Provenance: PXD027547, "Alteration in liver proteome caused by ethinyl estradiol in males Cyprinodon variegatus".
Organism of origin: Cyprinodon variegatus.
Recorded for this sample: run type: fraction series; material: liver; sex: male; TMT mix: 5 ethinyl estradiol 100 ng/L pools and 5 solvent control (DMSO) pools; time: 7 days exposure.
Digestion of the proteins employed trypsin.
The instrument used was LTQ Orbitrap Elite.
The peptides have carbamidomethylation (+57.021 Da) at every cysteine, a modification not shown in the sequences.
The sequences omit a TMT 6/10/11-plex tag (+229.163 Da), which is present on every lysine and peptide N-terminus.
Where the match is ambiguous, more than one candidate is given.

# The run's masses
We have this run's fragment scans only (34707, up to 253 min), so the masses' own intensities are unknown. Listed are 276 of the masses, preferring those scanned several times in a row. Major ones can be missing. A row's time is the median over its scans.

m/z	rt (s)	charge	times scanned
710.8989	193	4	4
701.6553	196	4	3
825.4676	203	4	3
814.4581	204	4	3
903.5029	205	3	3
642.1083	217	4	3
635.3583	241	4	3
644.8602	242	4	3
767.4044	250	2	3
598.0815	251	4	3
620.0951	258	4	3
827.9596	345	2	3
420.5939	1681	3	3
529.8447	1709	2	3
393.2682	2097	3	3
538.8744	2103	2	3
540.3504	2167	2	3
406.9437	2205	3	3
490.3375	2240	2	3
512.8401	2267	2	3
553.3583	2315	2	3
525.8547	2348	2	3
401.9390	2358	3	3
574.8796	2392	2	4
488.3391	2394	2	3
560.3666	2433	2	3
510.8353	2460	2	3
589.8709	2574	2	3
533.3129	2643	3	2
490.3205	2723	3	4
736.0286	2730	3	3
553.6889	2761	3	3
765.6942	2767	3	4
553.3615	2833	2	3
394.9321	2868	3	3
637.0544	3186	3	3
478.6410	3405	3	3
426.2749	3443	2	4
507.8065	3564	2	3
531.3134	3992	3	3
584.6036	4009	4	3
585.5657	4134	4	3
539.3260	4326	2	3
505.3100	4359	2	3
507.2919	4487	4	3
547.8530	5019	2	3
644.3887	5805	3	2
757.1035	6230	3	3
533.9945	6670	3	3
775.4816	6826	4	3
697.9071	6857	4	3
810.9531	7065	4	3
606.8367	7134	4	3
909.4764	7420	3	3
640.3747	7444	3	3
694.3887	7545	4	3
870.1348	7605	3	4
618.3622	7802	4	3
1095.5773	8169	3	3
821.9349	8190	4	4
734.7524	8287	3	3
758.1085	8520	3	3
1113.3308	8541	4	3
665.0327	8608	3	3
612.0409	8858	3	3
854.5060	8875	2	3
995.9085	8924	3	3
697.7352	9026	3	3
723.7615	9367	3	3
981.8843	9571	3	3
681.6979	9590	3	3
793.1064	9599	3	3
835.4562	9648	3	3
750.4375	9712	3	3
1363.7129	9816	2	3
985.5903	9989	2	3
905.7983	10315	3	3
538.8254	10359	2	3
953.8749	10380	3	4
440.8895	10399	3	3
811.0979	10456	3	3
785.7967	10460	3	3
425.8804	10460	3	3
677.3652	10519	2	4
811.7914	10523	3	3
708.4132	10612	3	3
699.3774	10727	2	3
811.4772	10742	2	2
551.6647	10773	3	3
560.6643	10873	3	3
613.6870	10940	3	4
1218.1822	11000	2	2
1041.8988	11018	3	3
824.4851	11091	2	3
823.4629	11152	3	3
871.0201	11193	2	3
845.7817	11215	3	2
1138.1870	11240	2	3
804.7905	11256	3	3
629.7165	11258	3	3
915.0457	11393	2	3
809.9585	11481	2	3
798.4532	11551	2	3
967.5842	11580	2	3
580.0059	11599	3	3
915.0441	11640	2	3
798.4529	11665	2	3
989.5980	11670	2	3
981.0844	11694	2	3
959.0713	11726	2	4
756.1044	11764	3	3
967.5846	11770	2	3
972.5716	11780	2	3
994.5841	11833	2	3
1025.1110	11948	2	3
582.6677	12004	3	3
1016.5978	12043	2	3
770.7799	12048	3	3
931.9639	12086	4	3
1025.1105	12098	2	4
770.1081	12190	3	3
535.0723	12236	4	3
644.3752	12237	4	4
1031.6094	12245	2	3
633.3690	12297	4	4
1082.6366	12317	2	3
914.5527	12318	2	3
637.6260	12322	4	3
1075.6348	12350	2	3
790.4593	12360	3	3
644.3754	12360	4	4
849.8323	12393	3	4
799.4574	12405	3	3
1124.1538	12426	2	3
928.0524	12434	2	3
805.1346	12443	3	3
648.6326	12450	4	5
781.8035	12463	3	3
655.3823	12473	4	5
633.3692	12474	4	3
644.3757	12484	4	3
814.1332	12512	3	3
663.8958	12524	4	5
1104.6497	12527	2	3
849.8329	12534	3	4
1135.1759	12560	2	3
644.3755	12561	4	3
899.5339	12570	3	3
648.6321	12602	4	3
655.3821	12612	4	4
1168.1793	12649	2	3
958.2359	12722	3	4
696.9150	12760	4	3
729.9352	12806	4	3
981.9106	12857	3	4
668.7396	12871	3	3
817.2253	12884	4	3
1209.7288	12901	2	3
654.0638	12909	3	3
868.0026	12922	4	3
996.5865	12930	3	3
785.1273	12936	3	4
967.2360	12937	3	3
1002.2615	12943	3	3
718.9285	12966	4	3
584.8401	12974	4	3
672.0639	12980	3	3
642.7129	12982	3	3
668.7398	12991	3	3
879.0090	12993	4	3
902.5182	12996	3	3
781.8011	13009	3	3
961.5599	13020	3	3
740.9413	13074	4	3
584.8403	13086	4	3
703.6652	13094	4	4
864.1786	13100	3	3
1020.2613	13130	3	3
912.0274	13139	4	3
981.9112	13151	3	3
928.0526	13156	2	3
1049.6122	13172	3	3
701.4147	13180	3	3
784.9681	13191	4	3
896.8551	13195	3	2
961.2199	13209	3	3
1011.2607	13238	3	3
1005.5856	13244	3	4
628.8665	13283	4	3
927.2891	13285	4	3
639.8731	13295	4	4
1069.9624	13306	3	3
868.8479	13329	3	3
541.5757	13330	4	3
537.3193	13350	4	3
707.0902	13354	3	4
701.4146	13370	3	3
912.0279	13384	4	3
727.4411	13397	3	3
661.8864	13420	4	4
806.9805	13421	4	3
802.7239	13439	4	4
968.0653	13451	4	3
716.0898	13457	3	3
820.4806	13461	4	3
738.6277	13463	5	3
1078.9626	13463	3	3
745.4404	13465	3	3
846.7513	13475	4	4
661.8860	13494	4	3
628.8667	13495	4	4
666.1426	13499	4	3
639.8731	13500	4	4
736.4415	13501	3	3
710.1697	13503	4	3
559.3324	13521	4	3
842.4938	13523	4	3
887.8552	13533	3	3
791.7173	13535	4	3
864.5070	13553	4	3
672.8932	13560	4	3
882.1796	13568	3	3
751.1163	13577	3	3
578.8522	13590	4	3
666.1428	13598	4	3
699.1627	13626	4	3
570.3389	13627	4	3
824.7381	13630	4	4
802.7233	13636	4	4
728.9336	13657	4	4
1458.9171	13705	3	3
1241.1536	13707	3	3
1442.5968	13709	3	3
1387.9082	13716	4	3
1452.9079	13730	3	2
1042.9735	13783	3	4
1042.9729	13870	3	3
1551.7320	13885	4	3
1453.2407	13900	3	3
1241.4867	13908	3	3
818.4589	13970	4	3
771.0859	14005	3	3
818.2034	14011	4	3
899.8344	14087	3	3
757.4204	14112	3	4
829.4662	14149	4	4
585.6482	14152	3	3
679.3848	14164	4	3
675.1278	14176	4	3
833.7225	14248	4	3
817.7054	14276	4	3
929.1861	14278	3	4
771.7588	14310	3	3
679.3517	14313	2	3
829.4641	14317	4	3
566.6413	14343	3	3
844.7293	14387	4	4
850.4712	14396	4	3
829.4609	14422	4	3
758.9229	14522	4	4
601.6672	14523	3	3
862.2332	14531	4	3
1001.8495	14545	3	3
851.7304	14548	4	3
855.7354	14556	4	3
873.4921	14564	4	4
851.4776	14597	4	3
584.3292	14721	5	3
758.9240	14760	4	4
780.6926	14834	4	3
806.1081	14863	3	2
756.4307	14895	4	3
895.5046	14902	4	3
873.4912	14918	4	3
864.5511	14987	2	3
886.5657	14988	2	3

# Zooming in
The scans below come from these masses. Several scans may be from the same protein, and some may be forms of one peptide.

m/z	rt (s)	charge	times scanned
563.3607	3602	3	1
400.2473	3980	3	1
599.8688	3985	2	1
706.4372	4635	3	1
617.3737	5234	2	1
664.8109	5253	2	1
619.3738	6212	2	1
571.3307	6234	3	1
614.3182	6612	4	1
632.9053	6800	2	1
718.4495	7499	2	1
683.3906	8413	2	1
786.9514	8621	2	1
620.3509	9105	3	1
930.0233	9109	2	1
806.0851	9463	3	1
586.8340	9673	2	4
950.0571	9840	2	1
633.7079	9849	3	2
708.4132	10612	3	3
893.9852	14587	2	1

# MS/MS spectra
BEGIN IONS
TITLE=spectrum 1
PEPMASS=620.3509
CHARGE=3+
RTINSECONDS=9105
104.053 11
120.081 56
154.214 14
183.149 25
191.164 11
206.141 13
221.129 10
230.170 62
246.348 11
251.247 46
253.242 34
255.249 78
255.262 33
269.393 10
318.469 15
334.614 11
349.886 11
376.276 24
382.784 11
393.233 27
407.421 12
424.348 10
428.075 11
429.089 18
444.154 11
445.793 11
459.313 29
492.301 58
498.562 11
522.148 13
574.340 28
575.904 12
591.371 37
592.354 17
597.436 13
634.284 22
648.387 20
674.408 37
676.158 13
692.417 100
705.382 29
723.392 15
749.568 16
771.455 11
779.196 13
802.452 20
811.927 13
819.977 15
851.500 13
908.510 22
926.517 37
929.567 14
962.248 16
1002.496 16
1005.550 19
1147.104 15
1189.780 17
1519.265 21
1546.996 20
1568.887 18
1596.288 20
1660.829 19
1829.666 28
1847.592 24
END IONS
Assignment: YVVTFSPLMDTK
Confidence in the match: 0.99
Source protein: Eukaryotic translation initiation factor 3 subunit B (EIF3B, A0A3Q2FXZ0)
Fragment annotation:
- 376.276: y1
- 592.354: y3
- 723.392: y4
- 393.233: b1
- 492.301: b2
- 591.371: b3
- 692.417: b4
- 926.517: b6
- 459.313: y2-H2O
- 574.340: y3-H2O
- 705.382: y4-H2O
- 674.408: b4-H2O
- 908.510: b6-H2O
- 1005.550: b7-H2O
- 104.053: Imm-M
- 120.081: Imm-F
- 230.170: intact tag

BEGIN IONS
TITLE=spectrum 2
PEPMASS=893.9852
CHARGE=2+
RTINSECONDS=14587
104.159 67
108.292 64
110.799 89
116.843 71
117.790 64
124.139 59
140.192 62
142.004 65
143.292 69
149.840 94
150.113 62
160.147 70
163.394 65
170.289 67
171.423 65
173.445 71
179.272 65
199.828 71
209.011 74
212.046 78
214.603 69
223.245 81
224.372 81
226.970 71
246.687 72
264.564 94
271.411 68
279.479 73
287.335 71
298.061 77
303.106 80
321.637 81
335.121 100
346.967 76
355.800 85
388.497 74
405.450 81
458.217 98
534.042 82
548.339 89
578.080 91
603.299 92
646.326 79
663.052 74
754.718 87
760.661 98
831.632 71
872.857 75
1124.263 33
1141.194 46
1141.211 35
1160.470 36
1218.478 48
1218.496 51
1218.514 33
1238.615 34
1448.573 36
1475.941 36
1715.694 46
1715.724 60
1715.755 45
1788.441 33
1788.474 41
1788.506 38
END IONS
Assignment: no reliable match

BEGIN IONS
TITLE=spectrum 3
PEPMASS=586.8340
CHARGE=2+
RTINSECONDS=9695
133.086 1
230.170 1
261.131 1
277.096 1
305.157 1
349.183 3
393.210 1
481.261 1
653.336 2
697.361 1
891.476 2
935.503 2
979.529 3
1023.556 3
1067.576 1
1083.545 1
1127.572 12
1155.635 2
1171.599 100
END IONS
Assignment: no reliable match

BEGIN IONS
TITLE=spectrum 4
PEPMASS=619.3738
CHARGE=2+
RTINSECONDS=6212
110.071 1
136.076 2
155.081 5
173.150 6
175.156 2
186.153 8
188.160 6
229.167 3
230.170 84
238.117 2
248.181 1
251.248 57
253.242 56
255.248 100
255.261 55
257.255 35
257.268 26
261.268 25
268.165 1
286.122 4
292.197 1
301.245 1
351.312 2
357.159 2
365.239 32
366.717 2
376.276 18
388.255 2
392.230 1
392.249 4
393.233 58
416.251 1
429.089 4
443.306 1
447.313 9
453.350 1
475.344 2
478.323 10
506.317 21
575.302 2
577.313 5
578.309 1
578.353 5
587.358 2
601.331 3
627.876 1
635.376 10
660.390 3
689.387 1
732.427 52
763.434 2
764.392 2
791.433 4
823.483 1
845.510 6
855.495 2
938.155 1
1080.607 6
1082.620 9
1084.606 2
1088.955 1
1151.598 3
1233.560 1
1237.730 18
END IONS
Assignment: YLPGMAK
Confidence in the match: 0.99
Source protein: Spermidine synthase (A0A3Q2FZ42)
Fragment annotation:
- 376.276: y1
- 447.313: y2
- 578.353: y3
- 635.376: y4
- 732.427: y5
- 366.717: y5²⁺
- 845.510: y6
- 393.233: b1
- 506.317: b2
- 660.390: b4
- 791.433: b5
- 365.239: a1
- 478.323: a2
- 763.434: a5
- 1237.730: parent
- 268.165: int(LPG)
- 286.122: int(PGM)
- 357.159: int(PGMA)
- 136.076: Imm-Y
- 230.170: intact tag

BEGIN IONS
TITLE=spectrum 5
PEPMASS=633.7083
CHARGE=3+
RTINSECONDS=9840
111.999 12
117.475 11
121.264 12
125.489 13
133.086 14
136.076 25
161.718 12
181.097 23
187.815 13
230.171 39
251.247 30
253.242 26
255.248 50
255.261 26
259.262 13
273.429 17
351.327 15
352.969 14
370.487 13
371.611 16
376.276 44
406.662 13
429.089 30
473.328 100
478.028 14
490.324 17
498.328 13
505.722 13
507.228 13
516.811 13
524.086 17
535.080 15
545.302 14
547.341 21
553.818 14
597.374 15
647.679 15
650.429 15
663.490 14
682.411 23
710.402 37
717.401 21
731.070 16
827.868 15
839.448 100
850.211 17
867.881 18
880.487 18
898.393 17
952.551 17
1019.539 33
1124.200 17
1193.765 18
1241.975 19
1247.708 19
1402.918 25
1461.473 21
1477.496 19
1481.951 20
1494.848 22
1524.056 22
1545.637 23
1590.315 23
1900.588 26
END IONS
Assignment: LFGYEPTILYPK
Confidence in the match: 0.98
Source protein: NAD(P)H-hydrate epimerase (APOA1BP, A0A3Q2D7P3)
Fragment annotation:
- 376.276: y1
- 473.328: y2
- 490.324: b2
- 547.341: b3
- 710.402: b4
- 839.448: b5
- 1019.539: b7-H2O
- 682.411: a4
- 136.076: Imm-Y
- 230.171: intact tag

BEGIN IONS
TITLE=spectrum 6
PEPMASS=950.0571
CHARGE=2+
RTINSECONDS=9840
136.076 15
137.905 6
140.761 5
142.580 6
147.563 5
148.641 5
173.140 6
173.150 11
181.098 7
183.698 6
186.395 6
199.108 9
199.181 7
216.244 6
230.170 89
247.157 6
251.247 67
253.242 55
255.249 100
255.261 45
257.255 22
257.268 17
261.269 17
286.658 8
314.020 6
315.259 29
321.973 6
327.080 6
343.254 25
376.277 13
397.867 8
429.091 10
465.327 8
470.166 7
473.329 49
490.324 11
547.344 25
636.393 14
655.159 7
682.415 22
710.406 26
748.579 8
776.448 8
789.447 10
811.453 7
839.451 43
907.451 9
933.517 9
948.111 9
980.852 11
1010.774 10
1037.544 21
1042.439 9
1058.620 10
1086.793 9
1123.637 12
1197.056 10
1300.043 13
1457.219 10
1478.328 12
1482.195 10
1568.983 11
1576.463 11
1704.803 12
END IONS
The same neutral mass as scan 5, in a different charge state and at about the same time. Recurring here: that scan's b2, b3, b4, b5, y1 and y2.
Assignment: LFGYEPTILYPK
Confidence in the match: 0.99
Source protein: NAD(P)H-hydrate epimerase (APOA1BP, A0A3Q2D7P3)
Fragment annotation:
- 376.277: y1
- 473.329: y2
- 636.393: y3
- 343.254: b1
- 490.324: b2
- 547.344: b3
- 710.406: b4
- 839.451: b5
- 1037.544: b7
- 315.259: a1
- 682.415: a4
- 811.453: a5
- 136.076: Imm-Y
- 230.170: intact tag

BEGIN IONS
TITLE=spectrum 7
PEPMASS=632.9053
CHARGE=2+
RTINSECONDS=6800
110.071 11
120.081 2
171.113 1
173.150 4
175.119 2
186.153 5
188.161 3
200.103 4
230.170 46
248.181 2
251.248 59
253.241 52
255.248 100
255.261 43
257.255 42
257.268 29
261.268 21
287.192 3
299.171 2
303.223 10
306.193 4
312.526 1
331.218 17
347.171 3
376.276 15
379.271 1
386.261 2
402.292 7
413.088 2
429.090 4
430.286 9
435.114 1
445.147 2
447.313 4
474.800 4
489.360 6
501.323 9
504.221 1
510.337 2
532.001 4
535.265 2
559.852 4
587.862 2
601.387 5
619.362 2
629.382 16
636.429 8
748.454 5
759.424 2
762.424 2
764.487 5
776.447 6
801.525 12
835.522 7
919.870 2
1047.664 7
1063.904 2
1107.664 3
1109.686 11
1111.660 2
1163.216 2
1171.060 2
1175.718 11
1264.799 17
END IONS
Assignment: TVAQFLK
Confidence in the match: 0.98
Source protein: Elongation factor Ts, mitochondrial (TSFM, A0A3Q2C708)
Fragment annotation:
- 376.276: y1
- 489.360: y2
- 636.429: y3
- 764.487: y4
- 835.522: y5
- 331.218: b1
- 430.286: b2
- 501.323: b3
- 629.382: b4
- 776.447: b5
- 759.424: b5-NH3
- 303.223: a1
- 402.292: a2
- 601.387: a4
- 748.454: a5
- 1264.799: parent
- 120.081: Imm-F
- 230.170: intact tag

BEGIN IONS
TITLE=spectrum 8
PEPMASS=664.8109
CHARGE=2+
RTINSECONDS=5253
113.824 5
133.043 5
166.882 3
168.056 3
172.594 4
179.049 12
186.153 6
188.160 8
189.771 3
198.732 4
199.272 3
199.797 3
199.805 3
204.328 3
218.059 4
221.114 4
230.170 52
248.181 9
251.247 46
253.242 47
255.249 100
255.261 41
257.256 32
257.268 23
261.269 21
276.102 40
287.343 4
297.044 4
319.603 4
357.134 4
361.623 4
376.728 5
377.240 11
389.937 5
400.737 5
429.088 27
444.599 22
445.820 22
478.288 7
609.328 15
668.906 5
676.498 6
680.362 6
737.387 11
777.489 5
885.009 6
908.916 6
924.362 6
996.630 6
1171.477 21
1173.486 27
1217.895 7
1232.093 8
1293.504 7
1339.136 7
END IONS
Assignment: FTMAGCRPC
Confidence in the match: 0.90
Source protein: Thioredoxin-like 1 (A0A3Q2CL56)
Fragment annotation:
- 179.049: y1
- 276.102: y2
- 377.240: b1
- 478.288: b2
- 609.328: b3
- 680.362: b4
- 737.387: b5
- 133.043: Imm-C(cam)
- 230.170: intact tag

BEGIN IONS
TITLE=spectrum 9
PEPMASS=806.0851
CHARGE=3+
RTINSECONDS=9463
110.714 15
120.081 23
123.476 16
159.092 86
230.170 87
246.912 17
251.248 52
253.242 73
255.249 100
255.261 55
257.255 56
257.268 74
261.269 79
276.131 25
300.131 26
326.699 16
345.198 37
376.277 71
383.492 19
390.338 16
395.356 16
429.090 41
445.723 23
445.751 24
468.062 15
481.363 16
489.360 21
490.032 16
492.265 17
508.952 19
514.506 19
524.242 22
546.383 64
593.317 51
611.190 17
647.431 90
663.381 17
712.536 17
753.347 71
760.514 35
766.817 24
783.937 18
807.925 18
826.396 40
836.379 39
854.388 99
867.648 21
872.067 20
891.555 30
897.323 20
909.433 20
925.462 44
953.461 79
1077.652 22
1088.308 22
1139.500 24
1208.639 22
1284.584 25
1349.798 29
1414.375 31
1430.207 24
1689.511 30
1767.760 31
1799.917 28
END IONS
Assignment: DFTCTVWSGNQMITGLK
Confidence in the match: 0.99
Source protein: Prolactin regulatory element binding (A0A3Q2D196)
Fragment annotation:
- 376.277: y1
- 489.360: y2
- 546.383: y3
- 647.431: y4
- 760.514: y5
- 891.555: y6
- 345.198: b1
- 492.265: b2
- 593.317: b3
- 753.347: b4
- 854.388: b5
- 953.461: b6
- 836.379: b5-H2O
- 826.396: a5
- 925.462: a6
- 300.131: int(GNQ)
- 120.081: Imm-F
- 159.092: Imm-W
- 230.170: intact tag

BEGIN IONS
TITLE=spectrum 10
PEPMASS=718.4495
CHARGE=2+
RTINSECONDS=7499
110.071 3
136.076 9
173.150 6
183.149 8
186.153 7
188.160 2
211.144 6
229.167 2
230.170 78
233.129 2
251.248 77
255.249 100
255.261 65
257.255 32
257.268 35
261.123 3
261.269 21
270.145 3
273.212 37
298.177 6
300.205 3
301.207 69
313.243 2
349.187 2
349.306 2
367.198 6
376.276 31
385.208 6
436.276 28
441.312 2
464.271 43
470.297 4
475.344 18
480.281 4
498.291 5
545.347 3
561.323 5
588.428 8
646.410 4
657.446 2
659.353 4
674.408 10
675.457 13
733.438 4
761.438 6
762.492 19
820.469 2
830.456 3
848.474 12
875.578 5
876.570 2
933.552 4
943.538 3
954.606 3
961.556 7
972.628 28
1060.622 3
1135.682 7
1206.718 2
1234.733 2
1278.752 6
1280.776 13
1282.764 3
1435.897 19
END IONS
Assignment: AYPLSSLVK
Confidence in the match: 0.99
Source protein: NAD(P)H-hydrate epimerase (APOA1BP, A0A3Q2D7P3)
Fragment annotation:
- 376.276: y1
- 475.344: y2
- 588.428: y3
- 675.457: y4
- 762.492: y5
- 875.578: y6
- 972.628: y7
- 301.207: b1
- 464.271: b2
- 561.323: b3
- 674.408: b4
- 761.438: b5
- 848.474: b6
- 961.556: b7
- 1060.622: b8
- 657.446: y4-H2O
- 830.456: b6-H2O
- 943.538: b7-H2O
- 273.212: a1
- 436.276: a2
- 646.410: a4
- 1435.897: parent
- 298.177: int(PLS)
- 385.208: int(PLSS)
- 498.291: int(PLSSL)
- 136.076: Imm-Y
- 230.170: intact tag

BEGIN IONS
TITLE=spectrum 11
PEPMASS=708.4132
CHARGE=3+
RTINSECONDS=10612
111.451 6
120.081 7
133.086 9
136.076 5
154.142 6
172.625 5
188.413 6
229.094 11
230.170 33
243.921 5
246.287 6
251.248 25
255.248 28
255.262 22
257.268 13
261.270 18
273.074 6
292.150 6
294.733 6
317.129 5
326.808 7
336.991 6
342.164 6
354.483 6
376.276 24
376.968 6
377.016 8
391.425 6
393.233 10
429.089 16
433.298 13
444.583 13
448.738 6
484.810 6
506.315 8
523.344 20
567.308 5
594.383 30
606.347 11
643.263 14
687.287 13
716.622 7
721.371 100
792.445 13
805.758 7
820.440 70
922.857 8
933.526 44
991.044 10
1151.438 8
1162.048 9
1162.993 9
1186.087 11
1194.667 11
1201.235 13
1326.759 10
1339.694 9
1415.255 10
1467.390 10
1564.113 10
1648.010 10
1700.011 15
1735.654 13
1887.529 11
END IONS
Assignment: YGGVDVLINNAAIAFK
Confidence in the match: 0.99
Source protein: Carbonyl reductase [NADPH] 1-like (A0A3Q2D9J1)
Fragment annotation:
- 376.276: y1
- 523.344: y2
- 594.383: y3
- 393.233: b1
- 606.347: b4
- 721.371: b5
- 820.440: b6
- 933.526: b7
- 506.315: y2-NH3
- 792.445: a6
- 120.081: Imm-F
- 136.076: Imm-Y
- 230.170: intact tag

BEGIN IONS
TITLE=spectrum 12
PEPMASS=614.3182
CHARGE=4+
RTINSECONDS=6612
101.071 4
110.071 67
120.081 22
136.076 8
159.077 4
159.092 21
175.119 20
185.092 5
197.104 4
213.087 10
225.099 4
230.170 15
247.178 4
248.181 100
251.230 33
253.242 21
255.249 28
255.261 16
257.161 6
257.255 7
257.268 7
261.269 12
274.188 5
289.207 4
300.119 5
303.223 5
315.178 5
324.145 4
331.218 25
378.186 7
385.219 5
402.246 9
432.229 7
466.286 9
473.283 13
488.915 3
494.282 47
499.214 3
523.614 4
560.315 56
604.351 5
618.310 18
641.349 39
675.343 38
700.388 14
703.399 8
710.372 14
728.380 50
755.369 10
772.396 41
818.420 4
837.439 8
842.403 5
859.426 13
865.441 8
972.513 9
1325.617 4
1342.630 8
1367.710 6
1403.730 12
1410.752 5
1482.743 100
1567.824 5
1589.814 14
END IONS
Assignment: unidentified

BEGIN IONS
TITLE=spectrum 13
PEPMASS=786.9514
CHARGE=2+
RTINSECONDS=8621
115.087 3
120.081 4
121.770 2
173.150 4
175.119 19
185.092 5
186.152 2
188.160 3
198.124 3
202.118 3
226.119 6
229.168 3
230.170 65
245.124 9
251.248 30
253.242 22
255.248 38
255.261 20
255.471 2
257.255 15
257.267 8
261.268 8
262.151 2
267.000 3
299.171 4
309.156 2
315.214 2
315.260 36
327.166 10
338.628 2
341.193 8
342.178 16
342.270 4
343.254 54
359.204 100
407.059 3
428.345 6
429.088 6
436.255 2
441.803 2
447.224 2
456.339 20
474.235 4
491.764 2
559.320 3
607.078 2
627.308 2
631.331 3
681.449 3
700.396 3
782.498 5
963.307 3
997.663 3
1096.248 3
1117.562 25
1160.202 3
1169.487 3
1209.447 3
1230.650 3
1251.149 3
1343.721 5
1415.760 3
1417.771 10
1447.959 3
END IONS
Assignment: LLPQTFLGDPSR
Confidence in the match: 0.99
Source protein: Elongation factor Ts, mitochondrial (TSFM, A0A3Q2C708)
Fragment annotation:
- 175.119: y1
- 262.151: y2
- 359.204: y3
- 474.235: y4
- 1117.562: y10
- 1230.650: y11
- 343.254: b1
- 456.339: b2
- 681.449: b4
- 782.498: b5
- 245.124: y2-NH3
- 341.193: y3-H2O
- 342.178: y3-NH3
- 627.308: y6-NH3
- 315.260: a1
- 428.345: a2
- 185.092: int(PS)
- 198.124: int(PQ-CO)
- 226.119: int(PQ)
- 309.156: int(PQT-H2O)
- 327.166: int(PQT)
- 120.081: Imm-F
- 230.170: intact tag

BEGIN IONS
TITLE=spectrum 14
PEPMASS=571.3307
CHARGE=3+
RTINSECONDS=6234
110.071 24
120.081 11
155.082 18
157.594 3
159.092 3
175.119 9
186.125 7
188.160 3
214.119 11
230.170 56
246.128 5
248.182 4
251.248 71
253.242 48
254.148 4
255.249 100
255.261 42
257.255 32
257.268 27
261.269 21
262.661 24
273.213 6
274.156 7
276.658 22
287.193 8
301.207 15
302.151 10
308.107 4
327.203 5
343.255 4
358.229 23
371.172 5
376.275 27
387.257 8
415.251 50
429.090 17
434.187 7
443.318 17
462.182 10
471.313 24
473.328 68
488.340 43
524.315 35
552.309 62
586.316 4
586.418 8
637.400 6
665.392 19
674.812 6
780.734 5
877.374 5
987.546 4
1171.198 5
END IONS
Assignment: GQHLPGFCLPK
Confidence in the match: 0.99
Source protein: Stalled ribosome sensor GCN1-like HEAT repeats region domain-containing protein (A0A3Q2CXH6)
Fragment annotation:
- 376.275: y1
- 473.328: y2
- 586.418: y3
- 287.193: b1
- 415.251: b2
- 552.309: b3
- 276.658: b3²⁺
- 665.392: b4
- 387.257: a2
- 524.315: a3
- 637.400: a4
- 302.151: int(PGF)
- 371.172: int(CLP)
- 462.182: int(PGFC)
- 110.071: Imm-H
- 120.081: Imm-F
- 230.170: intact tag

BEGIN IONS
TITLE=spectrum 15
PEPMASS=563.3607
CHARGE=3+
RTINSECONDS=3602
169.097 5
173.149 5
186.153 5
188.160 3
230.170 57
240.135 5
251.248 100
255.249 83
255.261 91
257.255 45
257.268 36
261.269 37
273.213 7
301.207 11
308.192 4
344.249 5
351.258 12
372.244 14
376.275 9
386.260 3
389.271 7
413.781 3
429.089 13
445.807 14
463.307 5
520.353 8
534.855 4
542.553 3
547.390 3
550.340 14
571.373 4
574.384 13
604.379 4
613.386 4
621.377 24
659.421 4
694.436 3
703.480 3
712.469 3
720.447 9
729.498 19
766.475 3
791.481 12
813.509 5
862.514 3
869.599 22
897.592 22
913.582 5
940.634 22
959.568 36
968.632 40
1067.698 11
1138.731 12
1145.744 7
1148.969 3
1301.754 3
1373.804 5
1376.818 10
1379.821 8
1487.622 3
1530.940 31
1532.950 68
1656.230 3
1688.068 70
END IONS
Assignment: AAKPAAVASSK
Confidence in the match: 0.99
Source protein: NADH dehydrogenase [ubiquinone] iron-sulfur protein 7, mitochondrial (A0A3Q2DA44)
Fragment annotation:
- 376.275: y1
- 463.307: y2
- 550.340: y3
- 621.377: y4
- 720.447: y5
- 791.481: y6
- 862.514: y7
- 959.568: y8
- 694.436: y10²⁺
- 301.207: b1
- 372.244: b2
- 729.498: b3
- 413.781: b4²⁺
- 897.592: b5
- 968.632: b6
- 1067.698: b7
- 1138.731: b8
- 613.386: b9²⁺
- 712.469: b3-NH3
- 604.379: b9-H2O²⁺
- 273.213: a1
- 344.249: a2
- 869.599: a5
- 940.634: a6
- 1688.068: parent
- 240.135: int(PAA)
- 230.170: intact tag

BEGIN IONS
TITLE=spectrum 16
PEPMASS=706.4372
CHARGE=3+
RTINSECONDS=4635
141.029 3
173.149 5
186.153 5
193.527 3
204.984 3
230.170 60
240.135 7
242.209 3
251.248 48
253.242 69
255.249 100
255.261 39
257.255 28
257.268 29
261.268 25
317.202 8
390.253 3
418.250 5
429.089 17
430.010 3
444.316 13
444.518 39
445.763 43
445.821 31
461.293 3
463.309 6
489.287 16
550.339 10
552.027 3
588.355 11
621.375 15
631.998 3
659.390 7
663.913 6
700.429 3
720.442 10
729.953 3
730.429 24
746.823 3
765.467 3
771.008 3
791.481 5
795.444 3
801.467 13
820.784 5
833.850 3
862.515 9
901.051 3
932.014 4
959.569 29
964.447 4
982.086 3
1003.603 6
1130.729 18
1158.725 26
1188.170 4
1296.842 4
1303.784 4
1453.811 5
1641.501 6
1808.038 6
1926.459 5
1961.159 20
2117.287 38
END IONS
Compared with scan 15, this peptide measures about 429.23 Da heavier. The peaks in common include scan 15's y2, y3, y4, y5, y6, y7 and y8. Moved by the same mass: scan 15's b1 to 730.429 (b6 here), b2 to 801.467 (b7 here), b3 to 1158.725 (b8 here).
Assignment: STAVAAAKPAAVASSK
Confidence in the match: 0.99
Source protein: NADH dehydrogenase [ubiquinone] iron-sulfur protein 7, mitochondrial (A0A3Q2DA44)
Fragment annotation:
- 463.309: y2
- 550.339: y3
- 621.375: y4
- 720.442: y5
- 791.481: y6
- 862.515: y7
- 959.569: y8
- 729.953: y11²⁺
- 765.467: y12²⁺
- 901.051: y15²⁺
- 317.202: b1
- 418.250: b2
- 489.287: b3
- 588.355: b4
- 659.390: b5
- 730.429: b6
- 801.467: b7
- 1158.725: b8
- 663.913: b10²⁺
- 390.253: a2
- 461.293: a3
- 1130.729: a8
- 700.429: parent-H2O³⁺
- 2117.287: parent
- 240.135: int(PAA)
- 230.170: intact tag

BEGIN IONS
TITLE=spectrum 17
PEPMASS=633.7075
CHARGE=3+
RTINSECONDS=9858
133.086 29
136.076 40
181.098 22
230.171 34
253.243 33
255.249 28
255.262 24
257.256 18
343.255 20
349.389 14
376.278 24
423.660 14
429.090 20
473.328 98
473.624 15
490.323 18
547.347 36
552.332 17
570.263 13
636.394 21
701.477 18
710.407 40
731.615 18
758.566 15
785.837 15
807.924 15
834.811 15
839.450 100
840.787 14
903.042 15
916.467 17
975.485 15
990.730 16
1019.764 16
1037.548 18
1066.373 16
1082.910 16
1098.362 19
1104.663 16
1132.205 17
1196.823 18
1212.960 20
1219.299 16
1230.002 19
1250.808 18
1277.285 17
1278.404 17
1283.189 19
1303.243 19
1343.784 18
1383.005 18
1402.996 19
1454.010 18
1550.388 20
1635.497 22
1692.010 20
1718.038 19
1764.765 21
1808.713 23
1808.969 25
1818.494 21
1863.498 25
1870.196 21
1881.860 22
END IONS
The same neutral mass as scan 6, at another charge and at about the same time. Shared peaks include scan 6's b2, b3, b4, b5, b7, y1, y2 and y3.
Assignment: LFGYEPTILYPK
Confidence in the match: 0.99
Source protein: NAD(P)H-hydrate epimerase (APOA1BP, A0A3Q2D7P3)
Fragment annotation:
- 376.278: y1
- 473.328: y2
- 636.394: y3
- 343.255: b1
- 490.323: b2
- 547.347: b3
- 710.407: b4
- 839.450: b5
- 1037.548: b7
- 136.076: Imm-Y
- 230.171: intact tag

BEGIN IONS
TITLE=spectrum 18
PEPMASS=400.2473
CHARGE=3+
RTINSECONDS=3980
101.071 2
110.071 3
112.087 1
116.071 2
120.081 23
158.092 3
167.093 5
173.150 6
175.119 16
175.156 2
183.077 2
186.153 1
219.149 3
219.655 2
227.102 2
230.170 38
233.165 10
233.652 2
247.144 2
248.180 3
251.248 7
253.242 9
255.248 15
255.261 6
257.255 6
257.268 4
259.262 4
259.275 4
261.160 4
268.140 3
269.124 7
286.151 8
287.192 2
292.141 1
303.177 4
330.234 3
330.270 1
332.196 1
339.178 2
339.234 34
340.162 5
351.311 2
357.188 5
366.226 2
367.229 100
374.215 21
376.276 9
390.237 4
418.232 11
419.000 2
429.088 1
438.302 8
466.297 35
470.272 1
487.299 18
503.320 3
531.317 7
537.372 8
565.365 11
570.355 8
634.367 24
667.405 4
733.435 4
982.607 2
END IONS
Assignment: HVVFIAQR
Confidence in the match: 0.99
Source protein: 40S ribosomal protein S7 (A0A3Q2GNI1)
Fragment annotation:
- 175.119: y1
- 303.177: y2
- 374.215: y3
- 487.299: y4
- 634.367: y5
- 733.435: y6
- 367.229: b1
- 466.297: b2
- 233.652: b2²⁺
- 565.365: b3
- 158.092: y1-NH3
- 286.151: y2-NH3
- 357.188: y3-NH3
- 470.272: y4-NH3
- 339.234: a1
- 438.302: a2
- 537.372: a3
- 219.149: int(VF-CO)
- 233.165: int(FI-CO)
- 247.144: int(VF)
- 261.160: int(FI)
- 332.196: int(FIA)
- 101.071: Imm-Q
- 110.071: Imm-H
- 112.087: Imm-R-NH3
- 120.081: Imm-F
- 230.170: intact tag

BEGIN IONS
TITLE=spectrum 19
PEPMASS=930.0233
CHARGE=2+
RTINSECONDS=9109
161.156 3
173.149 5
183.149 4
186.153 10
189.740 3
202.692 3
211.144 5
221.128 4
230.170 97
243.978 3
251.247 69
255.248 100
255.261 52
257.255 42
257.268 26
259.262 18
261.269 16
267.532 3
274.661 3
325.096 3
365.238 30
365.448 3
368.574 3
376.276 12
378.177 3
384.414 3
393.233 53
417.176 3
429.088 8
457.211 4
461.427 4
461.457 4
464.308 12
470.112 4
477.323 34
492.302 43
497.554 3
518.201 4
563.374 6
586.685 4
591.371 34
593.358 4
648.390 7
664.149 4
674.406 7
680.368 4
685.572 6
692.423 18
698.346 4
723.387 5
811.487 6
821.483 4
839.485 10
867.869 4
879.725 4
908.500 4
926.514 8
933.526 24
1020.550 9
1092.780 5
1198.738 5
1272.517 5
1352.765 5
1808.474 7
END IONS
The same neutral mass as scan 1, at another charge and at about the same time. Recurring here: that scan's b1, b2, b3, b4, b6, y1 and y4.
Assignment: YVVTFSPLMDTK
Confidence in the match: 0.99
Source protein: Eukaryotic translation initiation factor 3 subunit B (EIF3B, A0A3Q2FXZ0)
Fragment annotation:
- 376.276: y1
- 477.323: y2
- 723.387: y4
- 933.526: y6
- 1020.550: y7
- 393.233: b1
- 492.302: b2
- 591.371: b3
- 692.423: b4
- 839.485: b5
- 926.514: b6
- 674.406: b4-H2O
- 821.483: b5-H2O
- 908.500: b6-H2O
- 365.238: a1
- 464.308: a2
- 563.374: a3
- 811.487: a5
- 457.211: int(PLMD)
- 230.170: intact tag

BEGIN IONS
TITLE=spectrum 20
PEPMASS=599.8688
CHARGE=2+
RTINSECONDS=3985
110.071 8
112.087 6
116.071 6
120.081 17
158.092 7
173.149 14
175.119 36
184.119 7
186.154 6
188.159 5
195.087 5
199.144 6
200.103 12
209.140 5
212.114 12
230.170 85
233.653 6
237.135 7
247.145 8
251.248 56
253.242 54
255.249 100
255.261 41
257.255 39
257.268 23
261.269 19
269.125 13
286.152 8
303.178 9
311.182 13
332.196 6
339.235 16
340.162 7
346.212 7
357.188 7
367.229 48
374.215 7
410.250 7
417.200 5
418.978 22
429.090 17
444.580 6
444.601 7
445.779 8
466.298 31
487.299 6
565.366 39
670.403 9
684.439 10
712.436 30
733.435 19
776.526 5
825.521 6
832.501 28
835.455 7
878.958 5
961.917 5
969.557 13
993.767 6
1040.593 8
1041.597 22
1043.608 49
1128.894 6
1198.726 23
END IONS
The same neutral mass as scan 18, at another charge and at about the same time. Shared peaks include scan 18's b1, b2, b3, y1, y2, y3, y4 and y6.
Assignment: HVVFIAQR
Confidence in the match: 0.99
Source protein: 40S ribosomal protein S7 (A0A3Q2GNI1)
Fragment annotation:
- 175.119: y1
- 303.178: y2
- 374.215: y3
- 487.299: y4
- 733.435: y6
- 832.501: y7
- 367.229: b1
- 466.298: b2
- 565.366: b3
- 712.436: b4
- 825.521: b5
- 158.092: y1-NH3
- 286.152: y2-NH3
- 357.188: y3-NH3
- 339.235: a1
- 684.439: a4
- 1198.726: parent
- 332.196: int(FIA)
- 346.212: int(VVF)
- 110.071: Imm-H
- 112.087: Imm-R-NH3
- 120.081: Imm-F
- 230.170: intact tag

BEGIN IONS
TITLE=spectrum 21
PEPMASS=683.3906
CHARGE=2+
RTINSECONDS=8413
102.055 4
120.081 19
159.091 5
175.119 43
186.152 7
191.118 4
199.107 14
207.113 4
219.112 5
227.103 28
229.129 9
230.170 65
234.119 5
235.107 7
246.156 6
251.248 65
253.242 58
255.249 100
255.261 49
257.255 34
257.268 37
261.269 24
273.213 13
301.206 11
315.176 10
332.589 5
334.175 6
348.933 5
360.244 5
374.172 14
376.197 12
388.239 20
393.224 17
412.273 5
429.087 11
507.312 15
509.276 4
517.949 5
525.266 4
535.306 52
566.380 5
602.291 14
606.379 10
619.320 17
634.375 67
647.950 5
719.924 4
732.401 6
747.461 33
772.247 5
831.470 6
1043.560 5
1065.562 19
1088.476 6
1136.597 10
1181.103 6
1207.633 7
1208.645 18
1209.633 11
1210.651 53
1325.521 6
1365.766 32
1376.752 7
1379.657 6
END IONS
Assignment: ASFVLPEFAR
Confidence in the match: 0.99
Source protein: Spermidine synthase (A0A3Q2FZ42)
Fragment annotation:
- 175.119: y1
- 246.156: y2
- 393.224: y3
- 619.320: y5
- 732.401: y6
- 831.470: y7
- 1065.562: y9
- 301.206: b1
- 388.239: b2
- 535.306: b3
- 634.375: b4
- 747.461: b5
- 229.129: y2-NH3
- 376.197: y3-NH3
- 602.291: y5-NH3
- 273.213: a1
- 360.244: a2
- 507.312: a3
- 606.379: a4
- 1365.766: parent
- 334.175: int(SFV)
- 374.172: int(PEF)
- 102.055: Imm-E
- 120.081: Imm-F
- 230.170: intact tag

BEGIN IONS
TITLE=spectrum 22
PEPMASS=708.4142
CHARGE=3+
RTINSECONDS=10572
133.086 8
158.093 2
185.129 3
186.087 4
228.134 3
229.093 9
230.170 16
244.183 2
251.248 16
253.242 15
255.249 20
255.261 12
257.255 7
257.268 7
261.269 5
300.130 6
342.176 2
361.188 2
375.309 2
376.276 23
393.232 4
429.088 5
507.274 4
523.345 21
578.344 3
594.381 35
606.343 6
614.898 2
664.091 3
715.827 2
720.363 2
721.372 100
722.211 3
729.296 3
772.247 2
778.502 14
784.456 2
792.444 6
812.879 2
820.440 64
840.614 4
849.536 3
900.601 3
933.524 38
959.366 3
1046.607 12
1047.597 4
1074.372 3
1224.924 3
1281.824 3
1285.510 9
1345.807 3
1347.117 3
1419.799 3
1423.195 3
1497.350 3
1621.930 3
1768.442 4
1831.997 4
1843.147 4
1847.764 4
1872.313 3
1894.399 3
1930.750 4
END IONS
Same precursor as scan 11. Recurring here: scan 11's b1, b4, b5, b6, b7, y1, y2 and y3.
Assignment: YGGVDVLINNAAIAFK
Confidence in the match: 0.99
Source protein: Carbonyl reductase [NADPH] 1-like (A0A3Q2D9J1)
Fragment annotation:
- 376.276: y1
- 523.345: y2
- 594.381: y3
- 778.502: y5
- 849.536: y6
- 393.232: b1
- 507.274: b3
- 606.343: b4
- 721.372: b5
- 820.440: b6
- 933.524: b7
- 1046.607: b8
- 792.444: a6
- 158.093: int(NA-CO)
- 185.129: int(AI)
- 186.087: int(NA)
- 228.134: int(IN)
- 229.093: int(NN)
- 300.130: int(NNA)
- 342.176: int(INN)
- 230.170: intact tag

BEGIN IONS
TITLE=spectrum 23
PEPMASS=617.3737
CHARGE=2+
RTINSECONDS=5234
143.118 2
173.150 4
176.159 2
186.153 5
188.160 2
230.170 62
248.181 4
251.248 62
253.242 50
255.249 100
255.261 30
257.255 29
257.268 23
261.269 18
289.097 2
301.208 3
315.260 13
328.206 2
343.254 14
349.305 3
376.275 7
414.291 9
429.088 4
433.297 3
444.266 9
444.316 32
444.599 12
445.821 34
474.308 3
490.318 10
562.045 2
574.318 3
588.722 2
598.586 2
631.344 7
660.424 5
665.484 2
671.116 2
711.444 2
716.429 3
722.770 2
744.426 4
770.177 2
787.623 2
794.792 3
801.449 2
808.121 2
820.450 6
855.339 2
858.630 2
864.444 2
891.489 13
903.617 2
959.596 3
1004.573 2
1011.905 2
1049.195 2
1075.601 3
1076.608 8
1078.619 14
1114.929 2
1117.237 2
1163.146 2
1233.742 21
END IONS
Assignment: IACGLGGK
Confidence in the match: 0.90
Source protein: Importin-5 (A0A3Q2CMS3)
Fragment annotation:
- 376.275: y1
- 433.297: y2
- 490.318: y3
- 660.424: y5
- 820.450: y6
- 891.489: y7
- 343.254: b1
- 414.291: b2
- 574.318: b3
- 631.344: b4
- 744.426: b5
- 801.449: b6
- 315.260: a1
- 716.429: a5
- 1233.742: parent
- 230.170: intact tag

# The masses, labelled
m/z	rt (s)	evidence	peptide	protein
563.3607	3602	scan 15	AAKPAAVASSK	NADH dehydrogenase [ubiquinone] iron-sulfur protein 7, mitochondrial (A0A3Q2DA44)
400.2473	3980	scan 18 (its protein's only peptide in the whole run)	HVVFIAQR	40S ribosomal protein S7 (A0A3Q2GNI1) (rests on one peptide)
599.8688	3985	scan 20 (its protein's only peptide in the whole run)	HVVFIAQR	40S ribosomal protein S7 (A0A3Q2GNI1) (rests on one peptide)
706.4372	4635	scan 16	STAVAAAKPAAVASSK	NADH dehydrogenase [ubiquinone] iron-sulfur protein 7, mitochondrial (A0A3Q2DA44)
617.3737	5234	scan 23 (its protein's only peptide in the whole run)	IACGLGGK	Importin-5 (A0A3Q2CMS3) (rests on one peptide)
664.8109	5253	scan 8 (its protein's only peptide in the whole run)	FTMAGCRPC	Thioredoxin-like 1 (A0A3Q2CL56) (rests on one peptide)
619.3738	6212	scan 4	YLPGMAK	Spermidine synthase (A0A3Q2FZ42)
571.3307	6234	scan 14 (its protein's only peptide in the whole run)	GQHLPGFCLPK	Stalled ribosome sensor GCN1-like HEAT repeats region domain-containing protein (A0A3Q2CXH6) (rests on one peptide)
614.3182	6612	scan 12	unknown	-
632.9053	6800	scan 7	TVAQFLK	TSFM
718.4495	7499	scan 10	AYPLSSLVK	APOA1BP
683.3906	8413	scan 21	ASFVLPEFAR	Spermidine synthase (A0A3Q2FZ42)
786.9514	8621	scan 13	LLPQTFLGDPSR	TSFM
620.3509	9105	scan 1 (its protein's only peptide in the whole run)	YVVTFSPLMDTK	EIF3B (rests on one peptide)
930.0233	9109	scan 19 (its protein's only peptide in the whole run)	YVVTFSPLMDTK	EIF3B (rests on one peptide)
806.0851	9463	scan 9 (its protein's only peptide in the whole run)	DFTCTVWSGNQMITGLK	Prolactin regulatory element binding (A0A3Q2D196) (rests on one peptide)
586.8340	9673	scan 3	unknown	-
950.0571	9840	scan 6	LFGYEPTILYPK	APOA1BP
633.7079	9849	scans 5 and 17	LFGYEPTILYPK	APOA1BP
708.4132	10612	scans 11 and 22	YGGVDVLINNAAIAFK	Carbonyl reductase [NADPH] 1-like (A0A3Q2D9J1)
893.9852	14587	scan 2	unknown	-

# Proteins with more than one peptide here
- Scans 4 and 21: 2 peptides of Spermidine synthase (A0A3Q2FZ42). These scans cover residues 154-160 and 304-313 of its 319 residues.
- Scans 5, 6, 10 and 17: 2 peptides of NAD(P)H-hydrate epimerase (APOA1BP, A0A3Q2D7P3). These scans cover residues 95-103 and 130-141 of its 283 residues.
- Scans 7 and 13: 2 peptides of Elongation factor Ts, mitochondrial (TSFM, A0A3Q2C708). These scans cover residues 266-284 of its 305 residues.
- Scans 15 and 16: 2 peptides of NADH dehydrogenase [ubiquinone] iron-sulfur protein 7, mitochondrial (A0A3Q2DA44). These scans cover residues 88-103 of its 257 residues.